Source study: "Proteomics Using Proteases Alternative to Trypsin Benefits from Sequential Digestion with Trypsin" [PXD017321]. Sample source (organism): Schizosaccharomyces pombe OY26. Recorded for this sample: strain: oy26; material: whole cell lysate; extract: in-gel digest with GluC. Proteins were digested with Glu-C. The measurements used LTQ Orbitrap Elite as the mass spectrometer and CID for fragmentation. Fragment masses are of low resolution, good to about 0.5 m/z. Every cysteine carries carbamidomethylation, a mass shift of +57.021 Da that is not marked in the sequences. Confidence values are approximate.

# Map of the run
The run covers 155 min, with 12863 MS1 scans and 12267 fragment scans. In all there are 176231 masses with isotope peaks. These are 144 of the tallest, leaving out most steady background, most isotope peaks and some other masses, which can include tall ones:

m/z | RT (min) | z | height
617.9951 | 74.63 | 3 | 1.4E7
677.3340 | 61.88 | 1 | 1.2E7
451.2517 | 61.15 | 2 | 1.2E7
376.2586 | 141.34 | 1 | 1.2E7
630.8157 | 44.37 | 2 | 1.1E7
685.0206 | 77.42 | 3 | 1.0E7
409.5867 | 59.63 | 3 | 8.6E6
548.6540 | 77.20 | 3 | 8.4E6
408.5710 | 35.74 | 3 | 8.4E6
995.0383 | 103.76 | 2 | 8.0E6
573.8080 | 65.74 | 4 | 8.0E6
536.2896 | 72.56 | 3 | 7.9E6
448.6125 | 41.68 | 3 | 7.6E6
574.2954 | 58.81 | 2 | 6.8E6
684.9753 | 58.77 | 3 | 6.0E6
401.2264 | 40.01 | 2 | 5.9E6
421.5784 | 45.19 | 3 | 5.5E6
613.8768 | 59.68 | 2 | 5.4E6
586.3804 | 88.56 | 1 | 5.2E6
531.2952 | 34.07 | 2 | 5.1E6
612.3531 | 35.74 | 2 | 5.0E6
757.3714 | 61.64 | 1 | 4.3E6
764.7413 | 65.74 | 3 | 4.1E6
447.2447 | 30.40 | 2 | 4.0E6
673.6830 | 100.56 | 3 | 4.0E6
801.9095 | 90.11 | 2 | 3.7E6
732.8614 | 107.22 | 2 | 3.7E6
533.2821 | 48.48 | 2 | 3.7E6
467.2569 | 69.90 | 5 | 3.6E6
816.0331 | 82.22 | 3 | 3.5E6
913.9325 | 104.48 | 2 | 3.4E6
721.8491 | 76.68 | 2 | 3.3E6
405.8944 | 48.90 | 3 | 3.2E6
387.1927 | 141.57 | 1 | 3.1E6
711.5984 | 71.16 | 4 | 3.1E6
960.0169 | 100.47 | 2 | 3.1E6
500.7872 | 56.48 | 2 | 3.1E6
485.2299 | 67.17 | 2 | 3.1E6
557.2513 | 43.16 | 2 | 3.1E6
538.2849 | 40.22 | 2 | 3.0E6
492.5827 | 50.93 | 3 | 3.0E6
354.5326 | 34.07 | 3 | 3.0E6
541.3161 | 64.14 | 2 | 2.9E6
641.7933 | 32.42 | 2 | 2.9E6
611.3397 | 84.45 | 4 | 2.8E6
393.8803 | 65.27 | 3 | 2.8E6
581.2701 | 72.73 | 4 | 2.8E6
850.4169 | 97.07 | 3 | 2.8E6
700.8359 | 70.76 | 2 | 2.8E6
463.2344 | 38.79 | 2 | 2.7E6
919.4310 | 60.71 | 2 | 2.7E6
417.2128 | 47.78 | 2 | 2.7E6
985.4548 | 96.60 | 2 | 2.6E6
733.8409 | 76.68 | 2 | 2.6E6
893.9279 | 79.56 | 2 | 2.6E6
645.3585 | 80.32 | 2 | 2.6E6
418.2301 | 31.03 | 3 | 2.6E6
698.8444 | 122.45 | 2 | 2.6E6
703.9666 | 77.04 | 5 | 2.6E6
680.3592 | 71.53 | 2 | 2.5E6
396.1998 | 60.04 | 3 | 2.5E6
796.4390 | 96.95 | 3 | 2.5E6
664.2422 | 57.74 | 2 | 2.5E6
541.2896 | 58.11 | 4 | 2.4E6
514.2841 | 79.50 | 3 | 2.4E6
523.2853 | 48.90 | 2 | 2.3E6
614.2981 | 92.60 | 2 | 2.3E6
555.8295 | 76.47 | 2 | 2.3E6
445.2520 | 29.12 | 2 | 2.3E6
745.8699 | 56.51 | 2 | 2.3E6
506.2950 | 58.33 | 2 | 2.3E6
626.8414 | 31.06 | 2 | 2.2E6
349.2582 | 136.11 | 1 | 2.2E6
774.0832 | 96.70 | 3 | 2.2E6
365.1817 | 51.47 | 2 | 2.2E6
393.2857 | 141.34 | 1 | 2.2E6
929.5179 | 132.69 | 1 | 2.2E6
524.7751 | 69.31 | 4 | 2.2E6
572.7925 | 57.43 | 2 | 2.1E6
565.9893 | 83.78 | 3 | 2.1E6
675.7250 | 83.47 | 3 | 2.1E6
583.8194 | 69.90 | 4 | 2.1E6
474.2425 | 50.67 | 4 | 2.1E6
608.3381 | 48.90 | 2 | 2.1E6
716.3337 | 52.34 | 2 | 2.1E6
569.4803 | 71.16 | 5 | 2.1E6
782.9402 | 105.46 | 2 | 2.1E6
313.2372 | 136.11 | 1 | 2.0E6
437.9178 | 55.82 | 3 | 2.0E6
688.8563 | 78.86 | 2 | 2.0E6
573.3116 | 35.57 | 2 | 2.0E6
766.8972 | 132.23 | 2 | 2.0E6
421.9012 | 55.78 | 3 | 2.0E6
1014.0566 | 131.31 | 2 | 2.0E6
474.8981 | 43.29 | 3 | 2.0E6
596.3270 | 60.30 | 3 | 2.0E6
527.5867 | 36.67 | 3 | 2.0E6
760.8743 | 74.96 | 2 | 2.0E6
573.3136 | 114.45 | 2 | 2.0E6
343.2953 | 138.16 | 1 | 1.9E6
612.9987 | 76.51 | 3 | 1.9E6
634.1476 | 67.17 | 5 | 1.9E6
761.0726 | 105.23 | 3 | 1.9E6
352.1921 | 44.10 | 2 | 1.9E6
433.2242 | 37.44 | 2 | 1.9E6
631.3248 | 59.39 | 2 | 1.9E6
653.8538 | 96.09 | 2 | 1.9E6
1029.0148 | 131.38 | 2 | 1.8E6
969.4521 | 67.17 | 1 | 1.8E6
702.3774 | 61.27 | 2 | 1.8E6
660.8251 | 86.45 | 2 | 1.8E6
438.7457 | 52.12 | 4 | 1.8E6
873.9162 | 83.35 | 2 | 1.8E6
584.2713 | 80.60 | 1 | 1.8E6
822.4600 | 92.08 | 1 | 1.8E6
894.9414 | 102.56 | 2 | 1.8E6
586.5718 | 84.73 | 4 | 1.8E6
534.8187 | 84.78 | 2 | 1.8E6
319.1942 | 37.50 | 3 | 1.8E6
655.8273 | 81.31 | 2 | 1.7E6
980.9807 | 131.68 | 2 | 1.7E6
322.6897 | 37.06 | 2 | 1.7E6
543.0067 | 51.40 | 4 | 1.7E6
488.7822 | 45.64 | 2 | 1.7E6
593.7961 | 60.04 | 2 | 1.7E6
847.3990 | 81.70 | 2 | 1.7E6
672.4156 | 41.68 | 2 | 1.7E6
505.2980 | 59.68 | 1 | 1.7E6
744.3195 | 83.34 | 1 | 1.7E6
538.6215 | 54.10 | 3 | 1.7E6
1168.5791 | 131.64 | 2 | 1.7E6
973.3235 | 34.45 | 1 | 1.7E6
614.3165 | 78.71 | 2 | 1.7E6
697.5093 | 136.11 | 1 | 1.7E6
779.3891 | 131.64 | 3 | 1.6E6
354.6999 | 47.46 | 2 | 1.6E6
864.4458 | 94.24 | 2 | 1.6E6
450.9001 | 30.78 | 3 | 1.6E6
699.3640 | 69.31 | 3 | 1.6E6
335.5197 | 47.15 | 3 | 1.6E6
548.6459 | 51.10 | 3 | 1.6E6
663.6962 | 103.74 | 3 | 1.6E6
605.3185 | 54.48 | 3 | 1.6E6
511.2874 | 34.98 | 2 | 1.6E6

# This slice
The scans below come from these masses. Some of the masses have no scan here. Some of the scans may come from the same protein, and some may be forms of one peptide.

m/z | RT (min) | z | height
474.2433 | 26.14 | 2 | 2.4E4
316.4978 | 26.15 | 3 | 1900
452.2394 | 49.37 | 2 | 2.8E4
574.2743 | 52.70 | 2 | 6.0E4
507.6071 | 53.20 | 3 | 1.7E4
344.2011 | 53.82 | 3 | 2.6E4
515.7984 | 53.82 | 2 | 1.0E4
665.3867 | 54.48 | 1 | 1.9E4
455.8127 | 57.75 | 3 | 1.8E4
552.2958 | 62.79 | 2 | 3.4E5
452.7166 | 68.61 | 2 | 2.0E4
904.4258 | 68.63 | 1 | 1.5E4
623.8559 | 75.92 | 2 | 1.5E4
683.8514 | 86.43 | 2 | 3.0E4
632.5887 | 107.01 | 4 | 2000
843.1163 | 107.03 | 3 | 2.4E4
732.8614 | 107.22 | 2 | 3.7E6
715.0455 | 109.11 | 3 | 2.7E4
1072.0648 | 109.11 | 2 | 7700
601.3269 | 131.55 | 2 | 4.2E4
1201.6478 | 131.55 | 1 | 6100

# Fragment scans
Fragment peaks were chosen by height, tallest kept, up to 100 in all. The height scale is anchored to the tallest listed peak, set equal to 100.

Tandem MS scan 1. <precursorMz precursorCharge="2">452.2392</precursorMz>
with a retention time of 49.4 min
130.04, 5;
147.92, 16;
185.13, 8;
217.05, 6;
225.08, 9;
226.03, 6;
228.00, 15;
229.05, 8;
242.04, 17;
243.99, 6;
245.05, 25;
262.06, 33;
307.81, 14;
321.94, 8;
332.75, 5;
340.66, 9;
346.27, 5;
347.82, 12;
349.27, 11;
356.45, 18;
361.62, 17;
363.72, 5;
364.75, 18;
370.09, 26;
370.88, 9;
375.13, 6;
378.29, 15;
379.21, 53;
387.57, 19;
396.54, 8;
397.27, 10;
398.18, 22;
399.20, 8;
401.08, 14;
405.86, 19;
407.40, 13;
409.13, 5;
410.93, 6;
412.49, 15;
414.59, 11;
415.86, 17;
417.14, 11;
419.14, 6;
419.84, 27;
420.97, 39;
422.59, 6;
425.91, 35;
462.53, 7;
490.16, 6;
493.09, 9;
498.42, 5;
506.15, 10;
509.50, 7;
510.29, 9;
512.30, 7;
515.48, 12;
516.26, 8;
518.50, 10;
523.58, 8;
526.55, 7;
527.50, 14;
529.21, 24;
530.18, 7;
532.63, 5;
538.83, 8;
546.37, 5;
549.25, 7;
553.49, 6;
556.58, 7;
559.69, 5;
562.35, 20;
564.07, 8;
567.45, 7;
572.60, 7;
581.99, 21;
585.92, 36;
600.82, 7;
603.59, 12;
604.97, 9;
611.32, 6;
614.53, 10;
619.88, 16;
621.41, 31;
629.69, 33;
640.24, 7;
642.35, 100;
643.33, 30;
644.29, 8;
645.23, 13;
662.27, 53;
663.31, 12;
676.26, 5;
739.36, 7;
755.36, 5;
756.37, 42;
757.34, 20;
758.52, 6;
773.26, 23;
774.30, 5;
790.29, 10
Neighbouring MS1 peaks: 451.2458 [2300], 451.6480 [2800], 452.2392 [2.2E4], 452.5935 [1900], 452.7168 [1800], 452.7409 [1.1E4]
Marked peaks:
y1 147.92
y2 262.06
y3 375.13
y4 506.15
y5 662.27
y6 790.29
b2 242.04
b3 398.18
b4 529.21
b5 642.35
b6 756.37
y1-H2O 130.04
y2-H2O 243.99
y2-NH3 245.05
y5-NH3 645.23
y6-NH3 773.26
b2-NH3 225.08
b4-NH3 512.30
b6-NH3 739.36
b3 M+1 399.20
b4 M+1 530.18
b5 M+1 643.33
y5 M+1 663.31
b6 M+1 757.34
y6-NH3 M+1 774.30
Candidate peptides:
#1 LQRMLNE 0.99
From: ADP-ribosylation factor 1 (arf1, P36579)

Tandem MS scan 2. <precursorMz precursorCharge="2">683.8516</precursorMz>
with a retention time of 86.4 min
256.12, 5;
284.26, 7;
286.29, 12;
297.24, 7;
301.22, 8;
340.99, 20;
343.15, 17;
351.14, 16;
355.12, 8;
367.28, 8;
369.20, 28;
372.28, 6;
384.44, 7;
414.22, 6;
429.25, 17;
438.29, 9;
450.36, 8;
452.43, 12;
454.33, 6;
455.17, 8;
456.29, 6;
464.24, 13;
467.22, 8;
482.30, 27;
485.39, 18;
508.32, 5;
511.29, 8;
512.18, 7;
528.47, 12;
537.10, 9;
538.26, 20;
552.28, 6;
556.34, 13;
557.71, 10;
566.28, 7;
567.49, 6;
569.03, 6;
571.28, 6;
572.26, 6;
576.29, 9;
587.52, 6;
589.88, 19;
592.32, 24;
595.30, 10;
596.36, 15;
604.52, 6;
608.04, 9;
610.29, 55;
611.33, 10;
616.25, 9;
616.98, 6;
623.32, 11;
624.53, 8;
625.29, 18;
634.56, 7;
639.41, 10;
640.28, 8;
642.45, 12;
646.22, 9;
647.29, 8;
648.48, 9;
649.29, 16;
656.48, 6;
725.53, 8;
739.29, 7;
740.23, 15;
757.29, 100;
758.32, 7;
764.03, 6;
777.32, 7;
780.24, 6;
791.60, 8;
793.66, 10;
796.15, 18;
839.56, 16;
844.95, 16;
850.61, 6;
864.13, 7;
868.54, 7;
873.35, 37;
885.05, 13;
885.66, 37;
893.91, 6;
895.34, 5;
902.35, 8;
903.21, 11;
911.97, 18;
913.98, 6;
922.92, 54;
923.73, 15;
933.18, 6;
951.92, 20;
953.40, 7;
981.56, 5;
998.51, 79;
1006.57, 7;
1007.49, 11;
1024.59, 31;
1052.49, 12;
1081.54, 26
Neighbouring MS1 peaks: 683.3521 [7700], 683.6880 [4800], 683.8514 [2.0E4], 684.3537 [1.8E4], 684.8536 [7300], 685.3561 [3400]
Marked peaks:
y3 286.29
y4 343.15
y5 414.22
y6 528.47
y7 642.45
y8 757.29
y9 885.66
y10 998.51
b3 256.12
b4 369.20
b5 482.30
b6 610.29
b7 725.53
b8 839.56
b9 953.40
b10 1024.59
b11 1081.54
y6-NH3 511.29
y7-NH3 625.29
y8-H2O 739.29
y10-NH3 981.56
b4-H2O 351.14
b5-H2O 464.24
b6-H2O 592.32
b10-H2O 1006.57
b10-NH3 1007.49
a5 454.33
b6 M+1 611.33
y8 M+1 758.32
Candidate peptides:
#1 SAPLLQDNNAGPAV 0.99
From: Uncharacterized protein C637.03 (SPAC637.03, O94440)

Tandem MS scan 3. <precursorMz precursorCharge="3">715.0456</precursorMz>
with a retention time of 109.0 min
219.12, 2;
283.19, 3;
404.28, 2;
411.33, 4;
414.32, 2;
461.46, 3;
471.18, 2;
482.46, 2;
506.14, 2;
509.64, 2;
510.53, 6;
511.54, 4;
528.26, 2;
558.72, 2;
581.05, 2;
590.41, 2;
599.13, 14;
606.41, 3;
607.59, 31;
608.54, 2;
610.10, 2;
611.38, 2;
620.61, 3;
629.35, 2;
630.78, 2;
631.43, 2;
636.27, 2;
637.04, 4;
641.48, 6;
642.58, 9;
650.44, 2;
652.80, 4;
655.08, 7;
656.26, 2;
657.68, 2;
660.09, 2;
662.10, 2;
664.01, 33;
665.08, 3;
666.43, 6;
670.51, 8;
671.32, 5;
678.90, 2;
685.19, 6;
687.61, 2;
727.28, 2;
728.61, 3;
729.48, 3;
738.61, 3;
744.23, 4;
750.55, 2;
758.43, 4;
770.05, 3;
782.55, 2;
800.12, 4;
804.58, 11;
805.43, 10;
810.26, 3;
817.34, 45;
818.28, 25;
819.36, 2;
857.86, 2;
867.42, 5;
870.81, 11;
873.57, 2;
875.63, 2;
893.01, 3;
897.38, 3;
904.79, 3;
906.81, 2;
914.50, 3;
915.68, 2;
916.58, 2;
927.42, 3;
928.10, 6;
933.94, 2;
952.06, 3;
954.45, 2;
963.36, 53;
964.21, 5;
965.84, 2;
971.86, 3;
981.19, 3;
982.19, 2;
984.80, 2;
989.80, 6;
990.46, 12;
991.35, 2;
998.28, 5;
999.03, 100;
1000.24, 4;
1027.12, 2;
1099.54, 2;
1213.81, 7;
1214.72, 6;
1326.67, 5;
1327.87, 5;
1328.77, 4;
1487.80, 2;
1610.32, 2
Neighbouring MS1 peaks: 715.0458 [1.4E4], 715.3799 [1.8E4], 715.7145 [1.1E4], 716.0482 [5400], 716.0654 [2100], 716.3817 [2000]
Marked peaks:
y2 219.12
y4 404.28
y6 606.41
y14++ 744.23
b4 411.33
b5 510.53
b6 657.68
b7 728.61
b11 1213.81
b11++ 607.59
b12++ 664.01
b15++ 804.58
b16++ 870.81
b18++ 963.36
b19++ 999.03
y12-H2O++ 642.58
b19-NH3++ 990.46
y8 or y15++ 817.34
b11 M+1 1214.72
Candidate peptides:
#1 ALLLVFANKQDLPNAMNAAE 0.99
From: ADP-ribosylation factor 1 (arf1, P36579)

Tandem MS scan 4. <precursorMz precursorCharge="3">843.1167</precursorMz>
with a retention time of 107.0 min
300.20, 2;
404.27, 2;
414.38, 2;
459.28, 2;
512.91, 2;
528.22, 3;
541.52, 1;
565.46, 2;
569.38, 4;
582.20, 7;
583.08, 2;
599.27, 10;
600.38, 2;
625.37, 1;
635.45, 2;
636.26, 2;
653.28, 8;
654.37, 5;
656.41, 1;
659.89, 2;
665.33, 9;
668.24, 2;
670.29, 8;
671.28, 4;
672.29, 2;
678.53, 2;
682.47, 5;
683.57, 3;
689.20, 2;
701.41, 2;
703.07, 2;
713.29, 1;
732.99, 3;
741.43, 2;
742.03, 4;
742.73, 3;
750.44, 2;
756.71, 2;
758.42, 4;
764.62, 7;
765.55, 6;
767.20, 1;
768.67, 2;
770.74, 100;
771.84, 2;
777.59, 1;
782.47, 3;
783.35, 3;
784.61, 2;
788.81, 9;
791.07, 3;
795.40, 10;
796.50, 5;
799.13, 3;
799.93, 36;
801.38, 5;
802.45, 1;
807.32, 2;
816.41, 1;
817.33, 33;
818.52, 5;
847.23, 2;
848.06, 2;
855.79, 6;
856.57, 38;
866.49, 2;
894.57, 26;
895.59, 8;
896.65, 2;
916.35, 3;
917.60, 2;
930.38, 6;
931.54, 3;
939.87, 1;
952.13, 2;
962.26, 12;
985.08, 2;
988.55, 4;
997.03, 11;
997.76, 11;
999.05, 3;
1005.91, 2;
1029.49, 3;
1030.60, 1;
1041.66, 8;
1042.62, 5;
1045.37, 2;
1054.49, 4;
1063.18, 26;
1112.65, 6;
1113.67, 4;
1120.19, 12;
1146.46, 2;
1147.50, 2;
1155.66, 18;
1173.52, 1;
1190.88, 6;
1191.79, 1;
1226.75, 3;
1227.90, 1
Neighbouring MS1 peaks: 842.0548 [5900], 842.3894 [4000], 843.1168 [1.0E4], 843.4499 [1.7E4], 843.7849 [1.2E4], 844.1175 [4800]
Relative to scan 3, this peptide measures about 384.21 Da heavier. The peaks in common include scan 3's y4. Moved by the same mass, divided by the ion's charge: scan 3's b4 to 795.40 (b7 here), b5 to 894.57 (b8 here), b6 to 1041.66 (b9 here), b7 to 1112.65 (b10 here), b11++ to 799.93 (b14++ here).
Marked peaks:
y4 404.27
y8 817.33
y9 930.38
y10 1045.37
b5 569.38
b6 682.47
b7 795.40
b8 894.57
b9 1041.66
b10 1112.65
b11 1226.75
b13++ 742.03
b14++ 799.93
b18++ 997.03
b21+++ 770.74
b6-NH3 or b18+++ 665.33
b6 M+1 683.57
b7 M+1 796.50
y8 M+1 818.52
b8 M+1 895.59
y9 M+1 931.54
b9 M+1 1042.62
b10 M+1 1113.67
b11 M+1 1227.90
Candidate peptides:
#1 LRDALLLVFANKQDLPNAMNAAE 0.99
From: ADP-ribosylation factor 1 (arf1, P36579)

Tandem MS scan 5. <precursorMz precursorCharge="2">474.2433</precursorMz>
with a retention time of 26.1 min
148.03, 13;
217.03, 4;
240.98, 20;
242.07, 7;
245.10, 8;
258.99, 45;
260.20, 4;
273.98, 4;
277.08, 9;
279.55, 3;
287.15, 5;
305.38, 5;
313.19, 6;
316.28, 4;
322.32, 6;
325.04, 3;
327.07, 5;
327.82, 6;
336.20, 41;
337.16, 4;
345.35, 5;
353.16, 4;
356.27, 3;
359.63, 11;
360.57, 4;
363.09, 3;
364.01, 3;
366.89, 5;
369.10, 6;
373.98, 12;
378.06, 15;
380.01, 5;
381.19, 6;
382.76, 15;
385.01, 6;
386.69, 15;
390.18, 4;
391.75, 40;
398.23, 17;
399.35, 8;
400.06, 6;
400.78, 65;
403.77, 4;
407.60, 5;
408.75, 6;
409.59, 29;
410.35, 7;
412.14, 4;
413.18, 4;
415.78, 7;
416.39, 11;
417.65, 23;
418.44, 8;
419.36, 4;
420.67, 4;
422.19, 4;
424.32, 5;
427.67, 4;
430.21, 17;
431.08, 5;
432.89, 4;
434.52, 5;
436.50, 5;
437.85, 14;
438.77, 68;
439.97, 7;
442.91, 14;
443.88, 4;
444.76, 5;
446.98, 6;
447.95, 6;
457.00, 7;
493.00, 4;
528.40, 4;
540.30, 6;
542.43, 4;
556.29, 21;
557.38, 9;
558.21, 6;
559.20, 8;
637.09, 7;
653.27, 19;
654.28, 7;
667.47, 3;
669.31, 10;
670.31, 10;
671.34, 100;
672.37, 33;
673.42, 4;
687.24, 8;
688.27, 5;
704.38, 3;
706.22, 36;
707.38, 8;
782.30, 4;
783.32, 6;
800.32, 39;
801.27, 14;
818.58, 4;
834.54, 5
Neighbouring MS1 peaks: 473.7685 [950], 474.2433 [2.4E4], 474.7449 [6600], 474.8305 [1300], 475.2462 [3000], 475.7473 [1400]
Marked peaks:
y1 148.03
y2 277.08
y6 706.22
y7++ 417.65
b3 398.23
b5 556.29
b6 671.34
b6++ 336.20
b7 800.32
b7++ 400.78
y2-H2O 258.99
y3-H2O 373.98
b3-NH3 381.19
b6-H2O 653.27
b7-NH3 783.32
b5 M+1 557.38
b6 M+1 672.37
y6 M+1 707.38
b7 M+1 801.27
Candidate peptides:
#1 LKRSADEE 0.99
From: ATP-dependent RNA helicase dbp3 (dbp3, Q10202)

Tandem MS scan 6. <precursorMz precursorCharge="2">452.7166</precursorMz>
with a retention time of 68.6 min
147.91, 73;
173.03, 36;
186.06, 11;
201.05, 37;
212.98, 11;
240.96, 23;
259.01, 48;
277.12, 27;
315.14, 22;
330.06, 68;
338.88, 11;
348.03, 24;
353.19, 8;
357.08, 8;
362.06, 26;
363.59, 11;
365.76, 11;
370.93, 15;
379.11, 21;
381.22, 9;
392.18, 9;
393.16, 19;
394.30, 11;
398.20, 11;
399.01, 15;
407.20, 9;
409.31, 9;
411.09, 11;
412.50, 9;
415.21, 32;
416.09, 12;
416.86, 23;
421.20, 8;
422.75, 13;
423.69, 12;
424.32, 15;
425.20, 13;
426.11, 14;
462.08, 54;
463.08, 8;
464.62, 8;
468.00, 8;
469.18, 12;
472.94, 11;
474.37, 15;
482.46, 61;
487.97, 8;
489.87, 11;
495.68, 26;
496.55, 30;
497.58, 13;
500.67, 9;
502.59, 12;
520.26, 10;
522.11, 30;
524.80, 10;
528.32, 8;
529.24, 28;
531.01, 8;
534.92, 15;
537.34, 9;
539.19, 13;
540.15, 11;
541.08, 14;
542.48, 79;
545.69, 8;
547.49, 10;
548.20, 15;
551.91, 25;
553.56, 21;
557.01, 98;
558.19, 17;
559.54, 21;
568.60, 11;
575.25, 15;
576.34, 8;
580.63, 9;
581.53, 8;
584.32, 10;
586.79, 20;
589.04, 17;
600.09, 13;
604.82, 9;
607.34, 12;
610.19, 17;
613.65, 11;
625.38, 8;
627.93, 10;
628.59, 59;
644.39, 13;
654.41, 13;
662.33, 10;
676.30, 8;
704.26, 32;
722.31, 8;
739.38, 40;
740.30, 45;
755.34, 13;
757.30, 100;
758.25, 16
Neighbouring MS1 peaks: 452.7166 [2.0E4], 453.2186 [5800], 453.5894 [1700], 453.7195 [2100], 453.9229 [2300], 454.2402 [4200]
Marked peaks:
y1 147.91
y3 348.03
y4 462.08
y5 575.25
y6 704.26
b2 201.05
b3 330.06
b7 757.30
b5-H2O 539.19
b6-H2O 610.19
b7-NH3 740.30
a2 173.03
y4 M+1 463.08
b7 M+1 758.25
Candidate peptides:
#1 SIEINAEE 0.95
From: ATP-dependent RNA helicase dbp3 (dbp3, Q10202)

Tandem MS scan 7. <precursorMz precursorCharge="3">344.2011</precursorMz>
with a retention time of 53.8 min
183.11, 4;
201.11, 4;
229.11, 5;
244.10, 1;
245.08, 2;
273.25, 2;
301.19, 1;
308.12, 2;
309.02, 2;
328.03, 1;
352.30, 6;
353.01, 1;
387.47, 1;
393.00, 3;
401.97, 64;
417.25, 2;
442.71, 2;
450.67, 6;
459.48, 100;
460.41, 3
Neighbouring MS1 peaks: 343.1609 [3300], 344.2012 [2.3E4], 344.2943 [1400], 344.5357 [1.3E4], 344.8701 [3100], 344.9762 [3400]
Marked peaks:
y3 417.25
y5++ 309.02
y6++ 352.30
y7++ 401.97
y8++ 459.48
b2 229.11
a2 201.11
Candidate peptides:
#1 LDVSAKLRE 0.99
From: ATP-dependent RNA helicase dbp3 (dbp3, Q10202)

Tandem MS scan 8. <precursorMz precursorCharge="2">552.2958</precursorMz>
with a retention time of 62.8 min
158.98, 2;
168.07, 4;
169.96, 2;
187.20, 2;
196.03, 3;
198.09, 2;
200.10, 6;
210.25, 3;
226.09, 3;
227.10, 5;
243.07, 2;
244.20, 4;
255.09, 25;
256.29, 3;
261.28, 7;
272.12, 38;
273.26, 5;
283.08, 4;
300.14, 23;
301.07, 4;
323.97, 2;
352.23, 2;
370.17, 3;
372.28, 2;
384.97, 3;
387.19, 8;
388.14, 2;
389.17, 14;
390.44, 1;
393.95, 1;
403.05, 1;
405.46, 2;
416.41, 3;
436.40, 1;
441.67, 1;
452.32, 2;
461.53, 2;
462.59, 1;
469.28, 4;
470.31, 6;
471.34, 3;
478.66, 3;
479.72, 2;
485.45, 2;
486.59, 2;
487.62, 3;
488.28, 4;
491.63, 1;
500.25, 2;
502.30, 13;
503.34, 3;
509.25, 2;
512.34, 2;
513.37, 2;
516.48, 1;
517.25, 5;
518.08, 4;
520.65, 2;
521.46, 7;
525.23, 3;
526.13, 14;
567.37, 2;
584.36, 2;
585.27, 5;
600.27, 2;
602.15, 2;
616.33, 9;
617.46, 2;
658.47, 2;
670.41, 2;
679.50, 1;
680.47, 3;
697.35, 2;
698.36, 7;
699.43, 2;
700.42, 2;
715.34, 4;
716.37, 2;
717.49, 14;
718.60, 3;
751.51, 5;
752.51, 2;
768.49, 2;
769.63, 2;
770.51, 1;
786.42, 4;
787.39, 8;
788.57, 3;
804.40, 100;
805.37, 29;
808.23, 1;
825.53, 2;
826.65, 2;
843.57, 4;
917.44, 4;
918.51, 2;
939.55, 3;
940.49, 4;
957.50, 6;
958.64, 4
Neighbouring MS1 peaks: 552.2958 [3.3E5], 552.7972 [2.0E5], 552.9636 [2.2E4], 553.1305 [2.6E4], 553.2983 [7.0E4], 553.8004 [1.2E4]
Marked peaks:
y3 389.17
y4 502.30
y5 616.33
y6 717.49
y7 804.40
y8 917.44
b2 300.14
b3 387.19
b4 488.28
b6 715.34
b7 843.57
b8 957.50
y7-H2O 786.42
y7-NH3 787.39
b5-NH3 585.27
b6-H2O 697.35
b6-NH3 698.36
b8-H2O 939.55
b8-NH3 940.49
a2 272.12
b3 M+1 388.14
y4 M+1 503.34
y5 M+1 617.46
b6 M+1 716.37
y6 M+1 718.60
y7-NH3 M+1 788.57
y7 M+1 805.37
y8 M+1 918.51
b8 M+1 958.64
Candidate peptides:
#1 WLSTNLKNQ 0.99
From: ADP-ribosylation factor 1 (arf1, P36579)

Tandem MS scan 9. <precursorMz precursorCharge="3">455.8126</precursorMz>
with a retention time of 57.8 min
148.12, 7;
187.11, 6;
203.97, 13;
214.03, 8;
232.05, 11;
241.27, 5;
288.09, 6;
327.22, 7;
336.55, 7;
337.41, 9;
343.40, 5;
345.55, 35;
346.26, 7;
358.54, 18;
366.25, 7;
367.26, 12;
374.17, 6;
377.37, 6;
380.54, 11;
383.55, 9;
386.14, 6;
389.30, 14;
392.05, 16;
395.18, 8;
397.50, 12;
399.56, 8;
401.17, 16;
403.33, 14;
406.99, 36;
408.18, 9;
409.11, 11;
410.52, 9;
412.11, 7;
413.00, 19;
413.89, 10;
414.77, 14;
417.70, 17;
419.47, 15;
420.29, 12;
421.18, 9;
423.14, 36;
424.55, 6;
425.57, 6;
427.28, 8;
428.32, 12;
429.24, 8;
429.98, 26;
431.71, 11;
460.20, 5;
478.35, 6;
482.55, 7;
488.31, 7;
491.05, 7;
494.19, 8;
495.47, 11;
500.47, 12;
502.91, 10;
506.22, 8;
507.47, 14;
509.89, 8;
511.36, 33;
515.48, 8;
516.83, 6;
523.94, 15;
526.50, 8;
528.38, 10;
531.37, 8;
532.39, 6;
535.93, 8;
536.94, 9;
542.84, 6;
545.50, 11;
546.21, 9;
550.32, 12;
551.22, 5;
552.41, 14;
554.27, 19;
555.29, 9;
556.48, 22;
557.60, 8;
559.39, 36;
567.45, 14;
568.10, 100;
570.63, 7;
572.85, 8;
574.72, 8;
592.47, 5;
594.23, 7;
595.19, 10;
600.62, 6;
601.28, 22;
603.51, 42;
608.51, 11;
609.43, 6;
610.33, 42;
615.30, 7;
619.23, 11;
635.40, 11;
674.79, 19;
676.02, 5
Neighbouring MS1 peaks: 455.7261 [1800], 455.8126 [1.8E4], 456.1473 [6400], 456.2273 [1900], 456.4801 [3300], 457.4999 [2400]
Marked peaks: no ion series assigned
Candidate peptides: not identified

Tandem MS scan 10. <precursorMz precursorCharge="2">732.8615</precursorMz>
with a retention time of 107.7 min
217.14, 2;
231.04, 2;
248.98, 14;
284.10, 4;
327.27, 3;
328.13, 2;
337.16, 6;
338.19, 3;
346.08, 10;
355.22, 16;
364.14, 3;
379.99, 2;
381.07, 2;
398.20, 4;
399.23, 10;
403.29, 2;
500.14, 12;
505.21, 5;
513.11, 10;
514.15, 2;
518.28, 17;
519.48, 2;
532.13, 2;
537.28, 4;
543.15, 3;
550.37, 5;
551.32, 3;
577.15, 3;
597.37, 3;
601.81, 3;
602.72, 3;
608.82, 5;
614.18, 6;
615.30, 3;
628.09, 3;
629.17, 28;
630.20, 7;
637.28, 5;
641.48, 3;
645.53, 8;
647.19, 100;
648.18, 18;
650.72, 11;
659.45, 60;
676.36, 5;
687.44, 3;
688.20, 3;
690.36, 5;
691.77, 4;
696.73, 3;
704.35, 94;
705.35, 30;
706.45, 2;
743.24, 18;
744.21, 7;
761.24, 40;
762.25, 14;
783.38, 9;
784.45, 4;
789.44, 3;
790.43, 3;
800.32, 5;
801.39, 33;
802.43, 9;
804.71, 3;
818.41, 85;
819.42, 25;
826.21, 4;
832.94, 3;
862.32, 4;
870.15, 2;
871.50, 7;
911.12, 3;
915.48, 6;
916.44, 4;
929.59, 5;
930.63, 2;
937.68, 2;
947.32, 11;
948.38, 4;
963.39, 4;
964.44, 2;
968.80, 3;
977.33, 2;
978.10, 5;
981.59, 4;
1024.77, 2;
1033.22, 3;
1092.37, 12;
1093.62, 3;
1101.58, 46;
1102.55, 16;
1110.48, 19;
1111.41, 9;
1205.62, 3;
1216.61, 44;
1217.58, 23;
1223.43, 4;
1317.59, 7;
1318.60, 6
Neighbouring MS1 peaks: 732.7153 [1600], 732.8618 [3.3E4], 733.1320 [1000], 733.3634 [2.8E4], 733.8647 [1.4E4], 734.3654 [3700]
Marked peaks: no ion series assigned
Candidate peptides: no peptide assigned

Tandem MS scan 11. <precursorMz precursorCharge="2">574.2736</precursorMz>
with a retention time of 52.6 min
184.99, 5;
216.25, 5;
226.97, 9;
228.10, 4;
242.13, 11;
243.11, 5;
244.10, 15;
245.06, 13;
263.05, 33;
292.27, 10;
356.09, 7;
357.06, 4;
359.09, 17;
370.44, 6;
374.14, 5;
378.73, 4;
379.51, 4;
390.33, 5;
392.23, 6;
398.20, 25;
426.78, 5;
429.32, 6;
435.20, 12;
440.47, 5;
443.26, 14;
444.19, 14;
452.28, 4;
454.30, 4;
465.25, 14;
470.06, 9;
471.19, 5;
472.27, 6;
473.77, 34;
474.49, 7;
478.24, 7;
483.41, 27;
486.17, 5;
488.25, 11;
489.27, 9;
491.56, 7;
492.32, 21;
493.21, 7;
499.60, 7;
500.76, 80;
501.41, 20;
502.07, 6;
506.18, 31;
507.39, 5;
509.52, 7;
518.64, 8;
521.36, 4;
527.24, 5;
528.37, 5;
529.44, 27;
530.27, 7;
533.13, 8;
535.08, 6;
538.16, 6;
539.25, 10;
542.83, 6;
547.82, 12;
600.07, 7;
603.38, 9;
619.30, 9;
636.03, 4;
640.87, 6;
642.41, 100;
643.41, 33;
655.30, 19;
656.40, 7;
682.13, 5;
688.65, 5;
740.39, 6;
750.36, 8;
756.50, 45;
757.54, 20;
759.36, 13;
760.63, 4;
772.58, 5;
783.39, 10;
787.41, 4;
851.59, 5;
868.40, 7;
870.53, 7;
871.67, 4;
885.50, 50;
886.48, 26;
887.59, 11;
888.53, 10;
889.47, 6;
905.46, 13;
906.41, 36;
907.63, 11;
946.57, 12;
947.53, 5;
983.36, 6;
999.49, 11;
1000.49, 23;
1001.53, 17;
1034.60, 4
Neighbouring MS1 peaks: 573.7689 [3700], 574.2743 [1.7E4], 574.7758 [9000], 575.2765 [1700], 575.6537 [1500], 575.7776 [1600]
Against scan 1, this peptide measures about 244.07 Da heavier. The peaks in common include scan 1's b2, b3, b4, b5 and b6. Moved by the same mass: that scan's y1 to 392.23 (y3 here), y2 to 506.18 (y4 here), y3 to 619.30 (y5 here), y4 to 750.36 (y6 here), y5 to 906.41 (y7 here).
Marked peaks:
y2 263.05
y3 392.23
y4 506.18
y5 619.30
y6 750.36
y7 906.41
b2 242.13
b3 398.20
b4 529.44
b5 642.41
b6 756.50
b7 885.50
b7++ 443.26
b8 1000.49
b8++ 500.76
y3-H2O 374.14
b7-NH3 868.40
b4 M+1 530.27
b5 M+1 643.41
b6 M+1 757.54
b7 M+1 886.48
b8 M+1 1001.53
Candidate peptides:
#1 LQRMLNEDE 0.99
From: ADP-ribosylation factor 1 (arf1, P36579)

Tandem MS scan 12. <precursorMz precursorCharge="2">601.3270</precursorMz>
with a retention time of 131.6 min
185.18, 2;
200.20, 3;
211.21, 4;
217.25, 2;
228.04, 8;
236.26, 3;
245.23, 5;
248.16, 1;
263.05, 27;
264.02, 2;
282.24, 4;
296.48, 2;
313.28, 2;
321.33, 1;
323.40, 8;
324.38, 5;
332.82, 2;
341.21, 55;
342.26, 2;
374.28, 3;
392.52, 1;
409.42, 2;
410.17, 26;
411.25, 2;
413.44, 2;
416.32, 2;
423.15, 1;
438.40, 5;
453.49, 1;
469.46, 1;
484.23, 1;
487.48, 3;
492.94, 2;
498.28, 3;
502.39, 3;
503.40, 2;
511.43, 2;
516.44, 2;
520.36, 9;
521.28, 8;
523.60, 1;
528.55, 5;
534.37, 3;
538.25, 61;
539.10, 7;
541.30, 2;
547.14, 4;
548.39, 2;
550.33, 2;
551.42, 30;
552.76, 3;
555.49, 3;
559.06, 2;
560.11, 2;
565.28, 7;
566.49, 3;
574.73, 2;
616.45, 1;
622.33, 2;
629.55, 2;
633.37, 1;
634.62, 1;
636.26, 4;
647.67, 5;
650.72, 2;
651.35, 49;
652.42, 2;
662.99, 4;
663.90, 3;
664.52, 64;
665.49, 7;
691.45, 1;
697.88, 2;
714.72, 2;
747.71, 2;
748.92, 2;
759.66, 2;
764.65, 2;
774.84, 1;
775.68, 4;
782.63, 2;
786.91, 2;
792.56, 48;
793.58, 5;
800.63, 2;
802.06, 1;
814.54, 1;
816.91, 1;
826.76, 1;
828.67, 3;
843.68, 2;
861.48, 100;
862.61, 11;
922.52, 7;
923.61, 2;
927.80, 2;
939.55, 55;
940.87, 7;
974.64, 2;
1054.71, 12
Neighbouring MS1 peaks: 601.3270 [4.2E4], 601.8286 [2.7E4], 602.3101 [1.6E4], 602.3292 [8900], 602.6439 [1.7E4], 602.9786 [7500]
Marked peaks:
y2 263.05
y3 410.17
y4 538.25
y5 651.35
y7 861.48
y8 974.64
b2 228.04
b3 341.21
b4 438.40
b5 551.42
b6 664.52
b7 792.56
b8 939.55
b9 1054.71
y4-H2O 520.36
b2-NH3 211.21
b3-H2O 323.40
b5-NH3 534.37
b8-NH3 922.52
a2 200.20
y3 M+1 411.25
y4 M+1 539.10
y5 M+1 652.42
b6 M+1 665.49
b7 M+1 793.58
y7 M+1 862.61
b8-NH3 M+1 923.61
Candidate peptides:
#1 NLLPILQFDE 0.99
From: ATP-dependent RNA helicase dbp3 (dbp3, Q10202)

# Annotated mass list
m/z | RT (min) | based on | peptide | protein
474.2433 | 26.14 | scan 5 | LKRSADEE | dbp3
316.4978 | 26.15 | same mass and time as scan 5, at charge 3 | LKRSADEE | dbp3
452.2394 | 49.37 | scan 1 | LQRMLNE | arf1
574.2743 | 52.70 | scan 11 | LQRMLNEDE | arf1
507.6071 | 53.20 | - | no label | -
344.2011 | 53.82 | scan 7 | LDVSAKLRE | dbp3
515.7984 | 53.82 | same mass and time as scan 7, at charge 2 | LDVSAKLRE | dbp3
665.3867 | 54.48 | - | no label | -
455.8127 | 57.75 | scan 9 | no label | -
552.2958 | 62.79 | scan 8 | WLSTNLKNQ | arf1
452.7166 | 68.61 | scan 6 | SIEINAEE | dbp3
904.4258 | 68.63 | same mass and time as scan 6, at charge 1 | SIEINAEE | dbp3
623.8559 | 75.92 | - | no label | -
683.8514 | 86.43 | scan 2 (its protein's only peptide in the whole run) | SAPLLQDNNAGPAV | SPAC637.03 (rests on one peptide)
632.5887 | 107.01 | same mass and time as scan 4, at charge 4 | LRDALLLVFANKQDLPNAMNAAE | arf1
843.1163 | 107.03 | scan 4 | LRDALLLVFANKQDLPNAMNAAE | arf1
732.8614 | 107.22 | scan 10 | no label | -
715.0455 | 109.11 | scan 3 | ALLLVFANKQDLPNAMNAAE | arf1
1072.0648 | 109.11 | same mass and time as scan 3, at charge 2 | ALLLVFANKQDLPNAMNAAE | arf1
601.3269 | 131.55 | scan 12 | NLLPILQFDE | dbp3
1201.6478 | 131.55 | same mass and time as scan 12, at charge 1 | NLLPILQFDE | dbp3

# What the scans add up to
- Scans 1, 3, 4, 8 and 11: 5 peptides of ADP-ribosylation factor 1 (arf1, P36579). These scans cover residues 107-138 and 172-180 of its 180 residues.
- Scans 5, 6, 7 and 12: 4 peptides of ATP-dependent RNA helicase dbp3 (dbp3, Q10202). These scans cover residues 58-65, 113-120 and 162-180 of its 578 residues.